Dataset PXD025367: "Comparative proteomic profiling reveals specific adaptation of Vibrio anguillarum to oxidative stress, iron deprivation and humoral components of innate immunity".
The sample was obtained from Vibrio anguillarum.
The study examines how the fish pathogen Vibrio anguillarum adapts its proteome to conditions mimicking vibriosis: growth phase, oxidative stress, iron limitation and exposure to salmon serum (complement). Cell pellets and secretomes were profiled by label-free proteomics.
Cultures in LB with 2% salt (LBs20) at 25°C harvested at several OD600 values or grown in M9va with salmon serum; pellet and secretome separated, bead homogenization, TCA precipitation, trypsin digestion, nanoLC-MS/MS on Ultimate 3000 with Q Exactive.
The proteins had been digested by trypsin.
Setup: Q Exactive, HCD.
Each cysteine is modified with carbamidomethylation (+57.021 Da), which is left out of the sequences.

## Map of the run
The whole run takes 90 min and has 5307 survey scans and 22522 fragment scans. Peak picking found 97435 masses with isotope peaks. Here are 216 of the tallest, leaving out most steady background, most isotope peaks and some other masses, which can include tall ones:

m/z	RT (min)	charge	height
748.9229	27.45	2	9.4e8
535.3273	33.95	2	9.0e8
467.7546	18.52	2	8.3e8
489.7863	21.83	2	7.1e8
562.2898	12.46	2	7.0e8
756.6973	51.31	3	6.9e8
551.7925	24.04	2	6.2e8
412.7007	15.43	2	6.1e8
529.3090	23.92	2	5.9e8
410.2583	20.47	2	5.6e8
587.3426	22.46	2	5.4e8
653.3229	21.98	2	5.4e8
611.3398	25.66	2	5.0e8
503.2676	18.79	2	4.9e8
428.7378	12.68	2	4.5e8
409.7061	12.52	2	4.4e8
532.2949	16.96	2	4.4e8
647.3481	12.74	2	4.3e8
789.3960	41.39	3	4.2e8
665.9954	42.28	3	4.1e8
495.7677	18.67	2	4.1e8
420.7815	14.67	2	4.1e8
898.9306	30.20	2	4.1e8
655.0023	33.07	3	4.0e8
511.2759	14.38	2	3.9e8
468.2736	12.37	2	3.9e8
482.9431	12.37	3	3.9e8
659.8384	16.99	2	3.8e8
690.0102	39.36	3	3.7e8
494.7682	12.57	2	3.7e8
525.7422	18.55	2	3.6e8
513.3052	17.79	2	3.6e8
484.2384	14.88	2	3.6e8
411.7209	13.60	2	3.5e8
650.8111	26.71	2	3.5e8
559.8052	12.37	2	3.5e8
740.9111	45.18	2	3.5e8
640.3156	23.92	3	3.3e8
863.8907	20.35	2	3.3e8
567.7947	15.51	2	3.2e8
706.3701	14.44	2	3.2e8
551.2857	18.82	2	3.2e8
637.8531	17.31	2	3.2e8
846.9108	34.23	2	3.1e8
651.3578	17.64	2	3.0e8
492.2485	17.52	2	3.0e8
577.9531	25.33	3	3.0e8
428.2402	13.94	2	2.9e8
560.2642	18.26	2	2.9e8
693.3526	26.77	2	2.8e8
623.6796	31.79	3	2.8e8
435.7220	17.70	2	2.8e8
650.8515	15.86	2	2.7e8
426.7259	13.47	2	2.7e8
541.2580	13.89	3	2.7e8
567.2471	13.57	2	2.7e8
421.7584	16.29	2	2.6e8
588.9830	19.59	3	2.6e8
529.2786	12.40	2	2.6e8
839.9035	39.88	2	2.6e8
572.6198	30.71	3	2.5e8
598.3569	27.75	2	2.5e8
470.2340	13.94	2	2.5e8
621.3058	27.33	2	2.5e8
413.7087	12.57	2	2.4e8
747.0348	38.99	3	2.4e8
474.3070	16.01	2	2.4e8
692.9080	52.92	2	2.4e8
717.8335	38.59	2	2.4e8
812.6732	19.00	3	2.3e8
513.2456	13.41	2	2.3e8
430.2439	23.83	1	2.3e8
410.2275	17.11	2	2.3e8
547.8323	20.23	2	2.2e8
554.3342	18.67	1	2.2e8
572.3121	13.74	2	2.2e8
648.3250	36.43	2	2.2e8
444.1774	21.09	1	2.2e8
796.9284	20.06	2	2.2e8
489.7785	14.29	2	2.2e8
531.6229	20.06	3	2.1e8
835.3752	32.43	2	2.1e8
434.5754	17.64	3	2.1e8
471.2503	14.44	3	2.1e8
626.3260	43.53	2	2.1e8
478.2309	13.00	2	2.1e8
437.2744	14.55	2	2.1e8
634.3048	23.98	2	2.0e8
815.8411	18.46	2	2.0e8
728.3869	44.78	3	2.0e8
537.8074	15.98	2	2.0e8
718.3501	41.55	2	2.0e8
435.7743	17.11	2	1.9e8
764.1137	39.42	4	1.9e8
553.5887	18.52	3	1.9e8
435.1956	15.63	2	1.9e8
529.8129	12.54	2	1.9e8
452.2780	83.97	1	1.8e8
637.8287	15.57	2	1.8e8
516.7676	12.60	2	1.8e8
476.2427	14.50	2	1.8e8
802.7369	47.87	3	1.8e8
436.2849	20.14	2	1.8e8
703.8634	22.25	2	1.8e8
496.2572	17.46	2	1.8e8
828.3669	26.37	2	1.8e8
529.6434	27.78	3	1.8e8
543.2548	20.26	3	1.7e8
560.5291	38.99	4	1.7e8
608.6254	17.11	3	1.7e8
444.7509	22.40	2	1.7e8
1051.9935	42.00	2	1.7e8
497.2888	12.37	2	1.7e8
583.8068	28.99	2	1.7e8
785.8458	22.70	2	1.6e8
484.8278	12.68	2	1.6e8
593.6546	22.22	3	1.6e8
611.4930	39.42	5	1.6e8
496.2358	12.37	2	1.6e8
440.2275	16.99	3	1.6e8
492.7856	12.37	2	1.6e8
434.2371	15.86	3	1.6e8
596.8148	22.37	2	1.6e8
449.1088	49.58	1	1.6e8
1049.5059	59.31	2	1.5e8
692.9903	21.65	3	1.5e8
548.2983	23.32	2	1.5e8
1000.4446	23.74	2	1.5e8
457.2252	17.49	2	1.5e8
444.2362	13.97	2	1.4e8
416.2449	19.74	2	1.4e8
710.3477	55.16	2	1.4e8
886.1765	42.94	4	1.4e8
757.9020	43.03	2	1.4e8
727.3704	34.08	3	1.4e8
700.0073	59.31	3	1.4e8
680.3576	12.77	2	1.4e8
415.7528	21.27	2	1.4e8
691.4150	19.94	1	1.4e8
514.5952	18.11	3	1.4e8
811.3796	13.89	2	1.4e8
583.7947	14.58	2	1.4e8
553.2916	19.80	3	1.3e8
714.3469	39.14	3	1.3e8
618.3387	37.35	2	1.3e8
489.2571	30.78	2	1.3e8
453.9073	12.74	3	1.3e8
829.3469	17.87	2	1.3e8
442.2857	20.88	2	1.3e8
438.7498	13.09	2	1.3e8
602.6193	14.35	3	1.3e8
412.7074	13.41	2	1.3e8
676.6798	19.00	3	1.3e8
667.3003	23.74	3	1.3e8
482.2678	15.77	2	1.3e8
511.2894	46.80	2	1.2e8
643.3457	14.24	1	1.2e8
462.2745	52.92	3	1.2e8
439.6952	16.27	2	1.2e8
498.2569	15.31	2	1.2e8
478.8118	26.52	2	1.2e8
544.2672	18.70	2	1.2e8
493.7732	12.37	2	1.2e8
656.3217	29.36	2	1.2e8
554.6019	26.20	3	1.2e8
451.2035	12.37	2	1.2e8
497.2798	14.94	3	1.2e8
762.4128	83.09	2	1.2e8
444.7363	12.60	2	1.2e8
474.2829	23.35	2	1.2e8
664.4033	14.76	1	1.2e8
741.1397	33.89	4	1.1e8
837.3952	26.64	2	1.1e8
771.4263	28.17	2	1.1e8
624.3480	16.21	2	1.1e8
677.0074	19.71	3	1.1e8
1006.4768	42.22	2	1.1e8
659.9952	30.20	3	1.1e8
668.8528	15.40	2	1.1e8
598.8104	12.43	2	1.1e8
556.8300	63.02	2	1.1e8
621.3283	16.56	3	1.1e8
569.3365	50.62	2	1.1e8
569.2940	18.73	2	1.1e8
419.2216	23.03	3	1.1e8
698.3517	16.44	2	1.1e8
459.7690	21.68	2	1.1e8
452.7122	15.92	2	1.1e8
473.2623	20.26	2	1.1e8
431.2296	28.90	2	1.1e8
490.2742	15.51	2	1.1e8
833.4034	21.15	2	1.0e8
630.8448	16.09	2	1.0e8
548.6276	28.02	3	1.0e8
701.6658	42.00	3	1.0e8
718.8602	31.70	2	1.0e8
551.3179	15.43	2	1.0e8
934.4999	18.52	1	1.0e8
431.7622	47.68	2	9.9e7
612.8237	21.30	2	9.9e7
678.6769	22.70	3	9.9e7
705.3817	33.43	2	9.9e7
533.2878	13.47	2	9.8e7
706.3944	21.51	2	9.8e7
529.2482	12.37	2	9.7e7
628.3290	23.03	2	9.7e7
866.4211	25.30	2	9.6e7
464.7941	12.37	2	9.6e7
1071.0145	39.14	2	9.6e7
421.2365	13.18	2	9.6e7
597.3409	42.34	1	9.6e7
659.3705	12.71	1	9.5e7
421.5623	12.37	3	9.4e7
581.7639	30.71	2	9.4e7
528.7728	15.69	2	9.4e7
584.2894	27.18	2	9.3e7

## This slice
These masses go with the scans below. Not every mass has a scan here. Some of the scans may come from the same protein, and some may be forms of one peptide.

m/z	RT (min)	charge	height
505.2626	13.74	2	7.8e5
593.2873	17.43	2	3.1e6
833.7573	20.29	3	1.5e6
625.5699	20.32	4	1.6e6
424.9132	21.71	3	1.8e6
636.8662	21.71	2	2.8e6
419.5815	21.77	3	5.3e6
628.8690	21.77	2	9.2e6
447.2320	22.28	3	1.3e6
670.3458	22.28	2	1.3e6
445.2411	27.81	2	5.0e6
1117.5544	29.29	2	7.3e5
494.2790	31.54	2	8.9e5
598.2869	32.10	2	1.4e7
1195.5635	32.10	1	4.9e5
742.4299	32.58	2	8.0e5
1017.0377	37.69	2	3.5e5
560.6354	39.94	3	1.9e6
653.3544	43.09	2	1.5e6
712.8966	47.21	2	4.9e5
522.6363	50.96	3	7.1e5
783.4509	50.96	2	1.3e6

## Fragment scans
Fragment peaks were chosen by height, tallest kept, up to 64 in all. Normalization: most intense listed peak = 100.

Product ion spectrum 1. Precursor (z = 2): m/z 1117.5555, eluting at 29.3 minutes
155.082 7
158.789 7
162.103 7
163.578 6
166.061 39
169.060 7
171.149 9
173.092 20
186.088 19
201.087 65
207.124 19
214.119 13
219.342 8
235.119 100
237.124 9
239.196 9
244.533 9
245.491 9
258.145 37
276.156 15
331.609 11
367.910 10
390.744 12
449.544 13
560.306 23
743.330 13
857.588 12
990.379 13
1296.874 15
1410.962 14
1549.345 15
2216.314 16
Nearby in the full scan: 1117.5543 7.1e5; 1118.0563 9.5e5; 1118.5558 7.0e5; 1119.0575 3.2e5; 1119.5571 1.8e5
Match: AEYTPHVDTGDYIIVVNAEK
Probability correct: 60%
Protein: Large ribosomal subunit protein uL13 (rplM, A0ABD4QTQ6), if the peptide is right
Identified fragments:
276.156 → y2
560.306 → y5
201.087 → b2
258.145 → y2-H2O
173.092 → a2

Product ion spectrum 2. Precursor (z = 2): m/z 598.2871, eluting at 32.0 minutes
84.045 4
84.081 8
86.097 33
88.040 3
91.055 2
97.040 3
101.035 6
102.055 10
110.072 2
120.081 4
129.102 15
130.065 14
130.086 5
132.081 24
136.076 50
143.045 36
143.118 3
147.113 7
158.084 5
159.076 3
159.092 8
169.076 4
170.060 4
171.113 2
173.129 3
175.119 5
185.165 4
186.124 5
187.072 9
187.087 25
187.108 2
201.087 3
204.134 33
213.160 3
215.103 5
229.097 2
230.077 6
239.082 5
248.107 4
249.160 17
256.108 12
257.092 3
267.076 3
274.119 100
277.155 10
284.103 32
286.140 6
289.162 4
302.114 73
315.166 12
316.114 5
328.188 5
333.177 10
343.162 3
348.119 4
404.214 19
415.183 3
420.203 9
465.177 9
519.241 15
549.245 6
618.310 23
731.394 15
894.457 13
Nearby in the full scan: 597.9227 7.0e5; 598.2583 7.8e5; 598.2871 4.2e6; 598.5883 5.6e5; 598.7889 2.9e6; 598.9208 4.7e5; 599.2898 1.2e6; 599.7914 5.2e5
Match: DWYIVDAEGK
Probability correct: 99%
Protein: Large ribosomal subunit protein uL13 (rplM, A0ABD4QTQ6)
Identified fragments:
147.113 → y1
204.134 → y2
333.177 → y3
404.214 → y4
519.241 → y5
618.310 → y6
731.394 → y7
894.457 → y8
302.114 → b2
465.177 → b3
129.102 → y1-H2O
130.086 → y1-NH3
186.124 → y2-H2O
187.108 → y2-NH3
315.166 → y3-H2O
284.103 → b2-H2O
88.040 → a1
274.119 → a2
159.076 → int(DA-CO)
185.165 → int(IV-CO)
187.072 → int(DA)
201.087 → int(AE)
213.160 → int(IV)
215.103 → int(VD)
249.160 → int(YI-CO)
277.155 → int(YI)
286.140 → int(VDA)
316.114 → int(DAE)
328.188 → int(IVD)
415.183 → int(VDAE)
84.045 → immonium E-H2O
84.081 → immonium K-NH3
86.097 → immonium L/I
102.055 → immonium E
136.076 → immonium Y
159.092 → immonium W

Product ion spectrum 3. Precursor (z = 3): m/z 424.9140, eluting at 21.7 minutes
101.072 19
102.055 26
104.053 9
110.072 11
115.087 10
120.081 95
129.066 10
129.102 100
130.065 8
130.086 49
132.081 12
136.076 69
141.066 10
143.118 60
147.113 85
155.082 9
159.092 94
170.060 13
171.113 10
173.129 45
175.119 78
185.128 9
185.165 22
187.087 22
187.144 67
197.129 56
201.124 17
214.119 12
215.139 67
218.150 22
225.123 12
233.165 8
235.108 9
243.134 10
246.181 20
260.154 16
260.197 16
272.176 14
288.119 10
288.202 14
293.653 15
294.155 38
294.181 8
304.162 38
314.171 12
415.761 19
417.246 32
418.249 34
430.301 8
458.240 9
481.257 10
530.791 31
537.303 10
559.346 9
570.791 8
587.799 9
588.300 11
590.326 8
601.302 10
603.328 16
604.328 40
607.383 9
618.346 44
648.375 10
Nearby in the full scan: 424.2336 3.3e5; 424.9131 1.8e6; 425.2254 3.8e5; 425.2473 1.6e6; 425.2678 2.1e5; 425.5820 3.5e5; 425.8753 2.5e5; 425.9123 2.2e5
Match: KPEM[Oxidation]VIELAVK
Probability correct: 90%
Protein: Large ribosomal subunit protein uL13 (rplM, A0ABD4QTQ6)
Identified fragments:
147.113 → y1
246.181 → y2
430.301 → y4
559.346 → y5
601.302 → b5
129.102 → y1-H2O
130.086 → y1-NH3
537.303 → b5-CH4SO
102.055 → immonium E
104.053 → immonium M

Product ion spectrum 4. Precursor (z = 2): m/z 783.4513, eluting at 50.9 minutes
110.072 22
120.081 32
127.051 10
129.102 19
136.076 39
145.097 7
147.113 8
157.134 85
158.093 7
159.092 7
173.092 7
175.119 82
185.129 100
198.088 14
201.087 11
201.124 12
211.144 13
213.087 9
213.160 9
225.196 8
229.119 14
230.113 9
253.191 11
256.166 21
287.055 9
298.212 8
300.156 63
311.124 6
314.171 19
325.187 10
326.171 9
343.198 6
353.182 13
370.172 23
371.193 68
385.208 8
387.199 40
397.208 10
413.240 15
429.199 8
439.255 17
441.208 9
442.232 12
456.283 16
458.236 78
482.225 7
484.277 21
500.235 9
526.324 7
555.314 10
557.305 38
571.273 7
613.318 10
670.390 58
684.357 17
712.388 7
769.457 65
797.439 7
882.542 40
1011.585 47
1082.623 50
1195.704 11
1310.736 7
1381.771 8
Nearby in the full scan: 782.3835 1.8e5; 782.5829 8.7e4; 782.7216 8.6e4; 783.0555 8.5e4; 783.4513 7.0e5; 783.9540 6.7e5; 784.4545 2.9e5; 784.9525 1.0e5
Match: ALADLAEIVIVAPDR
Probability correct: 99%
Protein: 5'-nucleotidase SurE (surE, B1P7G5)
Identified fragments:
175.119 → y1
387.199 → y3
458.236 → y4
557.305 → y5
670.390 → y6
769.457 → y7
882.542 → y8
1011.585 → y9
1082.623 → y10
1195.704 → y11
1310.736 → y12
1381.771 → y13
185.129 → b2
256.166 → b3
371.193 → b4
484.277 → b5
555.314 → b6
684.357 → b7
797.439 → b8
158.093 → y1-NH3
370.172 → y3-NH3
441.208 → y4-NH3
353.182 → b4-H2O
157.134 → a2
343.198 → a4
456.283 → a5
173.092 → int(AE-CO)
201.087 → int(AE)
201.124 → int(DL-CO)
213.087 → int(PD)
213.160 → int(IV)
229.119 → int(DL)
300.156 → int(LAD)
314.171 → int(LAE)
413.240 → int(LADL)
429.199 → int(DLAE)

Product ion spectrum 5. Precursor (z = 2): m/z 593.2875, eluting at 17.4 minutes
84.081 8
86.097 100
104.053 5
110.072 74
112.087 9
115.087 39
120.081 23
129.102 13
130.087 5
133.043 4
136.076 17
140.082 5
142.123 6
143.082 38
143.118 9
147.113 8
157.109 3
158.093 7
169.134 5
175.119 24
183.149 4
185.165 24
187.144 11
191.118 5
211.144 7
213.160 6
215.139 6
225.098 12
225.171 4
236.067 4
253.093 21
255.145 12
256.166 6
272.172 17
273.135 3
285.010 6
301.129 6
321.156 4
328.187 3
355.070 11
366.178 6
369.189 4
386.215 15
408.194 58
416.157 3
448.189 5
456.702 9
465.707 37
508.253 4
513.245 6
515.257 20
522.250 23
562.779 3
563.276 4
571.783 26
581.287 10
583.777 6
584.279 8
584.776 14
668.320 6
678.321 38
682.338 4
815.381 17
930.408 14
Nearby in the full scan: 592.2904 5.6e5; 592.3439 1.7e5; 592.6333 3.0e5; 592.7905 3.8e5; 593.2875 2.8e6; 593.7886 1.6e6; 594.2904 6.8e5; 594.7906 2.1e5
Match: not identified

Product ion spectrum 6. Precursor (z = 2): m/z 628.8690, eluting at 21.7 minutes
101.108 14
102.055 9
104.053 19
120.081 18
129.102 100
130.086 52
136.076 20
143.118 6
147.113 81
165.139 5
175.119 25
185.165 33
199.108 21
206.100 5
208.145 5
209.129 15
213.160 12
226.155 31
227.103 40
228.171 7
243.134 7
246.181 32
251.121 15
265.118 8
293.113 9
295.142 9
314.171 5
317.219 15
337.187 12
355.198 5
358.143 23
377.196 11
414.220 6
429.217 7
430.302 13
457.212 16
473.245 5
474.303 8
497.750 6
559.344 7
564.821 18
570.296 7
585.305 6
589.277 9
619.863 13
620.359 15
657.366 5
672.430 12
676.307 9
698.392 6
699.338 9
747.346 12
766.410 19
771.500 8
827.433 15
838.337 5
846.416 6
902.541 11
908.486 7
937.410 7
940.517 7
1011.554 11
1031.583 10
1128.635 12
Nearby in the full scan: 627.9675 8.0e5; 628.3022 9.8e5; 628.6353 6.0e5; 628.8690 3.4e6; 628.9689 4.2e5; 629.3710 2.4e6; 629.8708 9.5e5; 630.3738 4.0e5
Compared with scan 3, this peptide measures about 16.00 Da lighter. Shared peaks include that scan's y1, y2, y4 and y5. Shifted by that mass: that scan's b5 to 585.305.
Match: KPEMVIELAVK
Probability correct: 99%
Protein: Large ribosomal subunit protein uL13 (rplM, A0ABD4QTQ6)
Identified fragments:
147.113 → y1
246.181 → y2
317.219 → y3
430.302 → y4
559.344 → y5
672.430 → y6
771.500 → y7
902.541 → y8
1031.583 → y9
1128.635 → y10
564.821 → y10++
226.155 → b2
355.198 → b3
585.305 → b5
698.392 → b6
827.433 → b7
414.220 → b7++
940.517 → b8
1011.554 → b9
129.102 → y1-H2O
130.086 → y1-NH3
228.171 → y2-H2O
208.145 → b2-H2O
209.129 → b2-NH3
337.187 → b3-H2O
101.108 → a1
619.863 → precursor-H2O++
620.359 → precursor-NH3++
185.165 → int(VI-CO)
199.108 → int(PE-CO)
213.160 → int(VI)
227.103 → int(PE)
243.134 → int(IE)
314.171 → int(ELA)
358.143 → int(PEM)
457.212 → int(PEMV)
473.245 → int(EMVI)
570.296 → int(PEMVI)
699.338 → int(PEMVIE)
102.055 → immonium E
104.053 → immonium M

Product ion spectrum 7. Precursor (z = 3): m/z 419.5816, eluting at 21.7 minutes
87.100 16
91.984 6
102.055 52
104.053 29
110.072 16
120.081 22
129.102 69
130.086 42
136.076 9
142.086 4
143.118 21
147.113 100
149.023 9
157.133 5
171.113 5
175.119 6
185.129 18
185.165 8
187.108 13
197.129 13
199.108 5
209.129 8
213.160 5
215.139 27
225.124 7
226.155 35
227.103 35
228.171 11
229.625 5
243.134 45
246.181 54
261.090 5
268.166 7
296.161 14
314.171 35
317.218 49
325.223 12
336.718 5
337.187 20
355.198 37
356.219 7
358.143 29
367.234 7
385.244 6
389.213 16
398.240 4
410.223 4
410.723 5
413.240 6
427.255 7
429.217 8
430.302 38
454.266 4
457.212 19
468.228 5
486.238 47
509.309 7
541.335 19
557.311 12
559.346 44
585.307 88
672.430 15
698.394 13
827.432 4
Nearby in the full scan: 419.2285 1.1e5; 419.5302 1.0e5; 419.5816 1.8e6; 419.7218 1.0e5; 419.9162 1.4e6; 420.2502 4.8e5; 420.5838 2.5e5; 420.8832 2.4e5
The same neutral mass as scan 6, at another charge and at about the same time. The peaks in common include that scan's b6, b7, y1, y2, y3, y4, y5 and y6.
Match: KPEMVIELAVK
Probability correct: 99%
Protein: Large ribosomal subunit protein uL13 (rplM, A0ABD4QTQ6)
Identified fragments:
147.113 → y1
246.181 → y2
317.218 → y3
430.302 → y4
559.346 → y5
672.430 → y6
336.718 → y6++
226.155 → b2
355.198 → b3
486.238 → b4
585.307 → b5
698.394 → b6
827.432 → b7
129.102 → y1-H2O
130.086 → y1-NH3
228.171 → y2-H2O
541.335 → y5-H2O
209.129 → b2-NH3
337.187 → b3-H2O
468.228 → b4-H2O
557.311 → a5
143.118 → int(AV-CO)
157.133 → int(LA-CO)
171.113 → int(AV)
185.129 → int(LA)
185.165 → int(VI-CO)
199.108 → int(PE-CO)
213.160 → int(VI)
215.139 → int(IE-CO)
225.124 → int(IE-H2O)
227.103 → int(PE)
243.134 → int(IE)
261.090 → int(EM)
296.161 → int(ELA-H2O)
314.171 → int(ELA)
356.219 → int(IEL)
358.143 → int(PEM)
413.240 → int(ELAV)
427.255 → int(IELA)
457.212 → int(PEMV)
102.055 → immonium E
104.053 → immonium M

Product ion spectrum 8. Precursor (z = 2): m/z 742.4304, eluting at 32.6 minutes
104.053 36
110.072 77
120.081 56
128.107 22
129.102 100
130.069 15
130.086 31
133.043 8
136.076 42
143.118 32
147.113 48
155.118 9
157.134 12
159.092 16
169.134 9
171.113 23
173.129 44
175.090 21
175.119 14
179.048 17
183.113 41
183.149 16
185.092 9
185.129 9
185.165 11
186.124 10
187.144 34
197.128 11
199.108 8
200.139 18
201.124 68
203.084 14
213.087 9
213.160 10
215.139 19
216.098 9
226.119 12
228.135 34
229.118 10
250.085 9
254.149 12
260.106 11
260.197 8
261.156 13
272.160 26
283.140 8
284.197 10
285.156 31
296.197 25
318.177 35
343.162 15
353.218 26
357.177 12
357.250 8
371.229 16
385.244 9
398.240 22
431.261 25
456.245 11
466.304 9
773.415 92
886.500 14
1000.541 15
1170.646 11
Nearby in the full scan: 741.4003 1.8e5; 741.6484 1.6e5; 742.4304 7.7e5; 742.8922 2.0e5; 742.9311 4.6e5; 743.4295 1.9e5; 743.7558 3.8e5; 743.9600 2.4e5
Match: VTIGLNLPSSALGNK
Probability correct: 99%
Protein: Aspartate carbamoyltransferase regulatory chain (pyrI, A0AAW4AI92)
Identified fragments:
147.113 → y1
261.156 → y2
318.177 → y3
431.261 → y4
773.415 → y8
886.500 → y9
1000.541 → y10
1170.646 → y12
201.124 → b2
371.229 → b4
129.102 → y1-H2O
130.086 → y1-NH3
183.113 → b2-H2O
296.197 → b3-H2O
353.218 → b4-H2O
466.304 → b5-H2O
173.129 → a2
254.149 → int(TIG-H2O)
272.160 → int(TIG)
284.197 → int(IGL)
285.156 → int(GLN)
343.162 → int(PSSA)
385.244 → int(TIGL)
398.240 → int(IGLN)
456.245 → int(PSSAL)

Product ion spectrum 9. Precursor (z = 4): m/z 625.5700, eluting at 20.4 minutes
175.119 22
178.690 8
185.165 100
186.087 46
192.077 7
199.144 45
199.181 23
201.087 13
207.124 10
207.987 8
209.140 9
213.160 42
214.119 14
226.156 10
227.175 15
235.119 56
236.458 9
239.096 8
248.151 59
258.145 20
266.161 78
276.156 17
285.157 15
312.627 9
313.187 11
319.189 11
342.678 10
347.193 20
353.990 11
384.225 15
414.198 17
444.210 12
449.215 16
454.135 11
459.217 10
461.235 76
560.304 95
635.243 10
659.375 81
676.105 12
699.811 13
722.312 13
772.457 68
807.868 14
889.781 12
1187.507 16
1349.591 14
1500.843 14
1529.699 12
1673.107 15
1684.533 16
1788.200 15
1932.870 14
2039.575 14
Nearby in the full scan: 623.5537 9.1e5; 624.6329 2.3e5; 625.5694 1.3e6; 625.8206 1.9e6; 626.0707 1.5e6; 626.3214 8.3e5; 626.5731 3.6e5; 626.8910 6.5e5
Match: HKAEYTPHVDTGDYIIVVNAEK
Probability correct: 90%
Protein: Large ribosomal subunit protein uL13 (rplM, A0ABD4QTQ6)
Identified fragments:
276.156 → y2
347.193 → y3
461.235 → y4
560.304 → y5
659.375 → y6
772.457 → y7
266.161 → b2
807.868 → b14++
258.145 → y2-H2O
444.210 → y4-NH3
248.151 → b2-H2O
319.189 → b3-H2O
449.215 → b4-NH3
185.165 → int(IV-CO)
186.087 → int(NA)
199.144 → int(VV)
199.181 → int(II-CO)
201.087 → int(AE)
207.124 → int(PH-CO)
213.160 → int(IV)
214.119 → int(VN)
227.175 → int(II)
235.119 → int(PH)
285.157 → int(VNA)
313.187 → int(VVN)
384.225 → int(VVNA)
414.198 → int(VNAE)

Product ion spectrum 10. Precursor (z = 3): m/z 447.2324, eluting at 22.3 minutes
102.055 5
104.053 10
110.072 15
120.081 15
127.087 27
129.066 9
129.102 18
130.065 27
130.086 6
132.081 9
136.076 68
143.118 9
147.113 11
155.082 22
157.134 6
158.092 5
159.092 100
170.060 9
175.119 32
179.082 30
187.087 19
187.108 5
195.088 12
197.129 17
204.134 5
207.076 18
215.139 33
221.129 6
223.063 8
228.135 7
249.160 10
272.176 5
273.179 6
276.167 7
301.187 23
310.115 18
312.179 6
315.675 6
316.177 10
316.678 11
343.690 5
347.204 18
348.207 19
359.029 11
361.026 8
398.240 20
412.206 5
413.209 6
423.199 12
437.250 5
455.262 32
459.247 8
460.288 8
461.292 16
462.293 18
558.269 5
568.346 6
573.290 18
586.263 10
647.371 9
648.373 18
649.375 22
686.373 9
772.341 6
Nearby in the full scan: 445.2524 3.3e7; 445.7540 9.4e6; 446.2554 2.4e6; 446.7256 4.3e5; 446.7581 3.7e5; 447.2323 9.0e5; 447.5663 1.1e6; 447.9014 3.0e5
Match: GHDIYWLGPPGK
Probability correct: 99%
Protein: 5'-nucleotidase SurE (surE, B1P7G5)
Identified fragments:
147.113 → y1
204.134 → y2
301.187 → y3
398.240 → y4
455.262 → y5
228.135 → y5++
568.346 → y6
459.247 → y8++
195.088 → b2
310.115 → b3
423.199 → b4
586.263 → b5
772.341 → b6
129.102 → y1-H2O
130.086 → y1-NH3
187.108 → y2-NH3
558.269 → a5
110.072 → immonium H
136.076 → immonium Y
159.092 → immonium W

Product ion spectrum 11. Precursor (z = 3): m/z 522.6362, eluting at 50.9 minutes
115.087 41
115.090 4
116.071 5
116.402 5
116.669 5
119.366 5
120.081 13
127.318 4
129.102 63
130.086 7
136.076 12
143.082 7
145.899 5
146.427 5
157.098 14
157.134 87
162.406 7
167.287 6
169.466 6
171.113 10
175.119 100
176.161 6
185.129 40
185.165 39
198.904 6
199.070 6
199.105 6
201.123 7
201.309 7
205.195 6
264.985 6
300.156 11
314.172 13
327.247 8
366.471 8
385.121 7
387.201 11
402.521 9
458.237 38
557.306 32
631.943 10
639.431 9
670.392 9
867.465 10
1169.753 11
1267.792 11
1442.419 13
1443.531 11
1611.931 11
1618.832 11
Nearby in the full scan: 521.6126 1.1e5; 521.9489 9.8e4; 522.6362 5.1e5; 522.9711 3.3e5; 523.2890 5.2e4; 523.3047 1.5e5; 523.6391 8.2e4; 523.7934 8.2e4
The same neutral mass as scan 4, at another charge and at about the same time. Recurring here: scan 4's b2, y1, y3, y4, y5 and y6.
Match: ALADLAEIVIVAPDR
Probability correct: 90%
Protein: 5'-nucleotidase SurE (surE, B1P7G5)
Identified fragments:
175.119 → y1
387.201 → y3
458.237 → y4
557.306 → y5
670.392 → y6
185.129 → b2
157.134 → a2
171.113 → int(VA)
300.156 → int(LAD)
314.172 → int(LAE)

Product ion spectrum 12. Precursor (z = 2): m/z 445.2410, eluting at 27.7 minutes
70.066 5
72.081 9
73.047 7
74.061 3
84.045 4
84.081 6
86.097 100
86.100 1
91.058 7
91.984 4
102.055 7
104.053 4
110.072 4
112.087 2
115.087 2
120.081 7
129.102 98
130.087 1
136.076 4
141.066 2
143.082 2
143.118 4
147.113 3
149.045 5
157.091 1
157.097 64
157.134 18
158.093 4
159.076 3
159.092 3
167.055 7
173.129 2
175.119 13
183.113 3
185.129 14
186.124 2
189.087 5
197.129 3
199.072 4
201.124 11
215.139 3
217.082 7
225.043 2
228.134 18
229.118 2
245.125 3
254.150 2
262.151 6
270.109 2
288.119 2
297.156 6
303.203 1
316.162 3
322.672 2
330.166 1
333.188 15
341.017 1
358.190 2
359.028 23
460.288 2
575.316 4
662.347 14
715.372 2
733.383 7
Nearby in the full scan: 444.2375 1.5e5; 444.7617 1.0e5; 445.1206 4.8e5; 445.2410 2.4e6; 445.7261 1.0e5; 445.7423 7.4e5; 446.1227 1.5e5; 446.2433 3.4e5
Match: [Carbamyl]-LASEIASR
Probability correct: 90%
Protein: Large ribosomal subunit protein uL13 (rplM, A0ABD4QTQ6)
Identified fragments:
175.119 → y1
262.151 → y2
333.188 → y3
575.316 → y5
662.347 → y6
733.383 → y7
157.097 → b1
228.134 → b2
158.093 → y1-NH3
245.125 → y2-NH3
316.162 → y3-NH3
322.672 → y6-H2O++
358.190 → y7-H2O++
297.156 → b3-H2O
129.102 → a1
141.066 → int(AS-H2O)
157.134 → int(IA-CO)
159.076 → int(AS)
185.129 → int(IA)
189.087 → int(SE-CO)
199.072 → int(SE-H2O)
217.082 → int(SE)
270.109 → int(ASE-H2O)
288.119 → int(ASE)
330.166 → int(SEI)
84.045 → immonium E-H2O
86.097 → immonium L/I
102.055 → immonium E
112.087 → immonium R-NH3

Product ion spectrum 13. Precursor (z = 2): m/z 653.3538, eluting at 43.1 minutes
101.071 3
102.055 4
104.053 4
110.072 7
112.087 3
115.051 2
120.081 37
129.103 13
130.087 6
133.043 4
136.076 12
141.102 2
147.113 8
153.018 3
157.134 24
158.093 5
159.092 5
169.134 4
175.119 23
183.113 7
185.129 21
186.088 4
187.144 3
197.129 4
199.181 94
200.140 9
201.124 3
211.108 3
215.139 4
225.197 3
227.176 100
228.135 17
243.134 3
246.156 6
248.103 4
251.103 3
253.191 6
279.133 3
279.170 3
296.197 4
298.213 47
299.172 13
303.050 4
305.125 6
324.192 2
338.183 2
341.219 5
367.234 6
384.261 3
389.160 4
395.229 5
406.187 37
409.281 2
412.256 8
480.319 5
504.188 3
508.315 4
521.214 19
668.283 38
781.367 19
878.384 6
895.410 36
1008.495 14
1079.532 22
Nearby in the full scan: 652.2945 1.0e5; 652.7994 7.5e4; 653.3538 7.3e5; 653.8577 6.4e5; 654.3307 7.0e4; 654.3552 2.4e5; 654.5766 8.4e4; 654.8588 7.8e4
Match: LLALNLFDCAR
Probability correct: 99%
Protein: asparagine synthase (glutamine-hydrolyzing) (EAY07_17840, A0AAW4AQ00)
Identified fragments:
175.119 → y1
246.156 → y2
406.187 → y3
521.214 → y4
668.283 → y5
781.367 → y6
895.410 → y7
1008.495 → y8
1079.532 → y9
227.176 → b2
298.213 → b3
158.093 → y1-NH3
389.160 → y3-NH3
504.188 → y4-NH3
878.384 → y7-NH3
508.315 → b5-NH3
199.181 → a2
157.134 → int(LA-CO)
185.129 → int(LA)
200.140 → int(LN-CO)
228.135 → int(LN)
299.172 → int(ALN)
341.219 → int(LNL)
412.256 → int(LALN)
112.087 → immonium R-NH3
120.081 → immonium F
133.043 → immonium C(cam)

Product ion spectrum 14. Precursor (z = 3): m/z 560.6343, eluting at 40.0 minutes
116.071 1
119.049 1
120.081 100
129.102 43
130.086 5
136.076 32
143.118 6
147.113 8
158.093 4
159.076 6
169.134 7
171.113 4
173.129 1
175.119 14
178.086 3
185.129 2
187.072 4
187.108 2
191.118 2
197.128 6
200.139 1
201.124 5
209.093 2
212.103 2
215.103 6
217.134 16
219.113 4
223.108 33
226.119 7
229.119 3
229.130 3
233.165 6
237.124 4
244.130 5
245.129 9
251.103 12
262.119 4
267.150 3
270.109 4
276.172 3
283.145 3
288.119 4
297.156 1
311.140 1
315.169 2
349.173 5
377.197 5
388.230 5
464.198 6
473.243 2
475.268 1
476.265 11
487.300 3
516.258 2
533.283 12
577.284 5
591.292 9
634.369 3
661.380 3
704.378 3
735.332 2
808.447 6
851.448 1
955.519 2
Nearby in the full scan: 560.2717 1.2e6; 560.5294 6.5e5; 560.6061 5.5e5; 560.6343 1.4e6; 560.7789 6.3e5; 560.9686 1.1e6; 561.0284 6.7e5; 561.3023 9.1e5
Match: VPFLDKEFIDVAMR
Probability correct: 99%
Protein: asparagine synthase (glutamine-hydrolyzing) (EAY07_17840, A0AAW4AQ00)
Identified fragments:
175.119 → y1
377.197 → y3
476.265 → y4
591.292 → y5
704.378 → y6
851.448 → y7
197.128 → b2
158.093 → y1-NH3
169.134 → a2
473.243 → int(PFLD)
120.081 → immonium F

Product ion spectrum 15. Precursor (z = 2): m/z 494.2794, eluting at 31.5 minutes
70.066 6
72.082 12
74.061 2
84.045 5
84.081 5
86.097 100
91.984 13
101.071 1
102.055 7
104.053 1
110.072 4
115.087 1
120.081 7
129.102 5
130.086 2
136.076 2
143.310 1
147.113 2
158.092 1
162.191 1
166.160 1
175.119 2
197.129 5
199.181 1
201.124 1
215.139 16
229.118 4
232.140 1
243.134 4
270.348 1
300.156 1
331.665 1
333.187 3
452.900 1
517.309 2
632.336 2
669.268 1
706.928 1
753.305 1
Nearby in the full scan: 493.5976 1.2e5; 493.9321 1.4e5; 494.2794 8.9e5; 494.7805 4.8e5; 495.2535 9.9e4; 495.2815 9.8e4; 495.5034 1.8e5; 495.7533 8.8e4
Match: ELLDALTGR
Probability correct: 99%
Protein: Pyrimidine 5'-nucleotidase (yjjG, A0ABD4QXZ7)
Identified fragments:
175.119 → y1
232.140 → y2
333.187 → y3
517.309 → y5
632.336 → y6
243.134 → b2
158.092 → y1-NH3
102.055 → a1
215.139 → a2
201.124 → int(LD-CO)
229.118 → int(LD)
300.156 → int(LDA)
74.061 → immonium T
84.045 → immonium E-H2O
86.097 → immonium L/I

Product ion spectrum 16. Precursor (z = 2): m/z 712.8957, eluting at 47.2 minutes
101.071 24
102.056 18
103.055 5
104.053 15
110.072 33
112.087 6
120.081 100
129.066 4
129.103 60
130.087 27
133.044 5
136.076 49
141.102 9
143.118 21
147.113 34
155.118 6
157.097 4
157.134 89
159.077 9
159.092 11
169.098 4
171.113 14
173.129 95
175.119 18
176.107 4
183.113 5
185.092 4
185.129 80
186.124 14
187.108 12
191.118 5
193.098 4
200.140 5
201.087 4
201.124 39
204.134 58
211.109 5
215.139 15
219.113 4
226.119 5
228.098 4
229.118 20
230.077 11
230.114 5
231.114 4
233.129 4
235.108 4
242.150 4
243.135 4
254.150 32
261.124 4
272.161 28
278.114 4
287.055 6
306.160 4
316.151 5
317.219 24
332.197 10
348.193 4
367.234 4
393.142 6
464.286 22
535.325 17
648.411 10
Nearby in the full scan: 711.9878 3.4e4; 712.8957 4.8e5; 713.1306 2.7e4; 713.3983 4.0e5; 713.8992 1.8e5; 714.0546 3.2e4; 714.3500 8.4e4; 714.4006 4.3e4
Match: LASLDNYIAFLGK
Probability correct: 99%
Protein: DUF1481 domain-containing protein (DYL72_06335, A0A289GDM8)
Identified fragments:
147.113 → y1
204.134 → y2
317.219 → y3
464.286 → y4
535.325 → y5
648.411 → y6
185.129 → b2
272.161 → b3
129.103 → y1-H2O
130.087 → y1-NH3
186.124 → y2-H2O
187.108 → y2-NH3
254.150 → b3-H2O
367.234 → b4-H2O
157.134 → a2
143.118 → int(LG-CO)
159.077 → int(AS)
171.113 → int(LG)
173.129 → int(SL-CO)
183.113 → int(SL-H2O)
191.118 → int(AF-CO)
201.124 → int(SL)
219.113 → int(AF)
229.118 → int(LD)
230.077 → int(DN)
278.114 → int(NY)
316.151 → int(SLD)
332.197 → int(IAF)
348.193 → int(YIA)
393.142 → int(DNY)
120.081 → immonium F
136.076 → immonium Y

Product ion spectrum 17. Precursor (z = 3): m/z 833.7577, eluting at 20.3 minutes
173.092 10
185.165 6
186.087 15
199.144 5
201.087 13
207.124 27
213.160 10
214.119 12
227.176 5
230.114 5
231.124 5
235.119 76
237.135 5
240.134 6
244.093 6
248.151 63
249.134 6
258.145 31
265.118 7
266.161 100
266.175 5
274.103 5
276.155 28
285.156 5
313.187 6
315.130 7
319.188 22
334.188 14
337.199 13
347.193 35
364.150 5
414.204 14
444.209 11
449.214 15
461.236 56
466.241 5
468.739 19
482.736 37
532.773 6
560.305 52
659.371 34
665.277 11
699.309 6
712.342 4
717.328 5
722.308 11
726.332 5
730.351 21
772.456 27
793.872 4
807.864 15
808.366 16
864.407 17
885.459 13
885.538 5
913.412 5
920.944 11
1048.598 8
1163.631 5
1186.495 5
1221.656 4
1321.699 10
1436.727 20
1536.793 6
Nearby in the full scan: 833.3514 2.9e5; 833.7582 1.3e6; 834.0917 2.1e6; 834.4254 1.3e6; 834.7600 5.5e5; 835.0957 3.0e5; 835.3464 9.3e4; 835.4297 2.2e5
The same neutral mass as scan 9, in a different charge state and at about the same time. Recurring here: scan 9's b2, b14++, y2, y3, y4, y5, y6 and y7.
Match: HKAEYTPHVDTGDYIIVVNAEK
Probability correct: 99%
Protein: Large ribosomal subunit protein uL13 (rplM, A0ABD4QTQ6)
Identified fragments:
276.155 → y2
347.193 → y3
461.236 → y4
231.124 → y4++
560.305 → y5
659.371 → y6
772.456 → y7
885.538 → y8
1048.598 → y9
1163.631 → y10
1321.699 → y12
1436.727 → y13
885.459 → y16++
266.161 → b2
337.199 → b3
466.241 → b4
730.351 → b6
414.204 → b7++
482.736 → b8++
726.332 → b13++
807.864 → b14++
864.407 → b15++
920.944 → b16++
258.145 → y2-H2O
444.209 → y4-NH3
248.151 → b2-H2O
249.134 → b2-NH3
319.188 → b3-H2O
449.214 → b4-NH3
712.342 → b6-H2O
717.328 → b13-H2O++
173.092 → int(AE-CO)
185.165 → int(IV-CO)
186.087 → int(NA)
199.144 → int(VV)
201.087 → int(AE)
207.124 → int(PH-CO)
213.160 → int(IV)
214.119 → int(VN)
227.176 → int(II)
235.119 → int(PH)
237.135 → int(HV)
265.118 → int(YT)
274.103 → int(DTG)
285.156 → int(VNA)
313.187 → int(VVN)
315.130 → int(NAE)
334.188 → int(PHV)
364.150 → int(AEY)
808.366 → b14++ 13C

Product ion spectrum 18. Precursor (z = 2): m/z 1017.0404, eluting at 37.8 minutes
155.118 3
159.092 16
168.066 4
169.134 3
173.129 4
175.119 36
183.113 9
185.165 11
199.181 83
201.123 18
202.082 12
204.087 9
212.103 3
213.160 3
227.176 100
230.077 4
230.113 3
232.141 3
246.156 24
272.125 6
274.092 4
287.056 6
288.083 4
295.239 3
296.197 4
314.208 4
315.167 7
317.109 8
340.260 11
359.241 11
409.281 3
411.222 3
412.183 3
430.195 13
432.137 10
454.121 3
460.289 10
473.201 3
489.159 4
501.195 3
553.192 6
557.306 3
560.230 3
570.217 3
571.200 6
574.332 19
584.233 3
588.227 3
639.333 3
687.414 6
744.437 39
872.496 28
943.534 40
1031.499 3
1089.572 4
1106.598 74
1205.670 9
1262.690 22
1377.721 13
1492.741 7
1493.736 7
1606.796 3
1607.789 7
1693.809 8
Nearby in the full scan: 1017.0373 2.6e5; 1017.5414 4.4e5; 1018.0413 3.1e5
Match: ILLSNDDGVYAQGLNTLAR
Probability correct: 99%
Protein: 5'-nucleotidase SurE (surE, B1P7G5)
Identified fragments:
175.119 → y1
246.156 → y2
359.241 → y3
460.289 → y4
574.332 → y5
687.414 → y6
744.437 → y7
872.496 → y8
943.534 → y9
1106.598 → y10
1205.670 → y11
1262.690 → y12
1377.721 → y13
1492.741 → y14
1606.796 → y15
1693.809 → y16
227.176 → b2
340.260 → b3
557.306 → y5-NH3
1089.572 → y10-NH3
409.281 → b4-H2O
639.333 → b6-NH3
199.181 → a2
173.129 → int(LS-CO)
183.113 → int(LS-H2O)
201.123 → int(LS)
202.082 → int(SN)
230.077 → int(ND)
272.125 → int(DGV)
288.083 → int(DDG)
296.197 → int(LLS-H2O)
314.208 → int(LLS)
315.167 → int(LSN)
317.109 → int(SND)
430.195 → int(LSND)
432.137 → int(SNDD)
1493.736 → y14 13C

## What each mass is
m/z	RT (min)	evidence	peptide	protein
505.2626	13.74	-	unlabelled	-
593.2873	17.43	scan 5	unlabelled	-
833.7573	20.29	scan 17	HKAEYTPHVDTGDYIIVVNAEK	rplM
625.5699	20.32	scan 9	HKAEYTPHVDTGDYIIVVNAEK	rplM
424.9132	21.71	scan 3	KPEM[Oxidation]VIELAVK	rplM
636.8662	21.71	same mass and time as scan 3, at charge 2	KPEM[Oxidation]VIELAVK	rplM
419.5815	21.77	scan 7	KPEMVIELAVK	rplM
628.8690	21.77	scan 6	KPEMVIELAVK	rplM
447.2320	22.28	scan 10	GHDIYWLGPPGK	surE
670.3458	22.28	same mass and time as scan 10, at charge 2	GHDIYWLGPPGK	surE
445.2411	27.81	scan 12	[Carbamyl]-LASEIASR	rplM
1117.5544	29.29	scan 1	AEYTPHVDTGDYIIVVNAEK (uncertain)	rplM, if the peptide is right
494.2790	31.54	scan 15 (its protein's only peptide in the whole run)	ELLDALTGR	yjjG (rests on one peptide)
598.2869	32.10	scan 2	DWYIVDAEGK	rplM
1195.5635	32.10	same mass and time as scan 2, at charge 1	DWYIVDAEGK	rplM
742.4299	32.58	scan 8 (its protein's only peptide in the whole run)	VTIGLNLPSSALGNK	pyrI (rests on one peptide)
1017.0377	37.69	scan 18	ILLSNDDGVYAQGLNTLAR	surE
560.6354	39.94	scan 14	VPFLDKEFIDVAMR	asparagine synthase (glutamine-hydrolyzing) (A0AAW4AQ00)
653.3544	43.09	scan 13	LLALNLFDCAR	asparagine synthase (glutamine-hydrolyzing) (A0AAW4AQ00)
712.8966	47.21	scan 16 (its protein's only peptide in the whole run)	LASLDNYIAFLGK	DUF1481 domain-containing protein (A0A289GDM8) (rests on one peptide)
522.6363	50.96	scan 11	ALADLAEIVIVAPDR	surE
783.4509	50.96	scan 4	ALADLAEIVIVAPDR	surE

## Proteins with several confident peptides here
- Scans 2, 3, 6, 7, 9, 12 and 17: 4 peptides of Large ribosomal subunit protein uL13 (rplM, A0ABD4QTQ6). These scans cover residues 14-23, 28-35, 40-61 and 96-106 of its 142 residues. Scan 1 may belong here too.
- Scans 4, 10, 11 and 18: 3 peptides of 5'-nucleotidase SurE (surE, B1P7G5). These scans cover residues 3-36 and 193-204 of its 248 residues.
- Scans 13 and 14: 2 peptides of asparagine synthase (glutamine-hydrolyzing) (EAY07_17840, A0AAW4AQ00). These scans cover residues 378-388 and 402-415 of its 554 residues.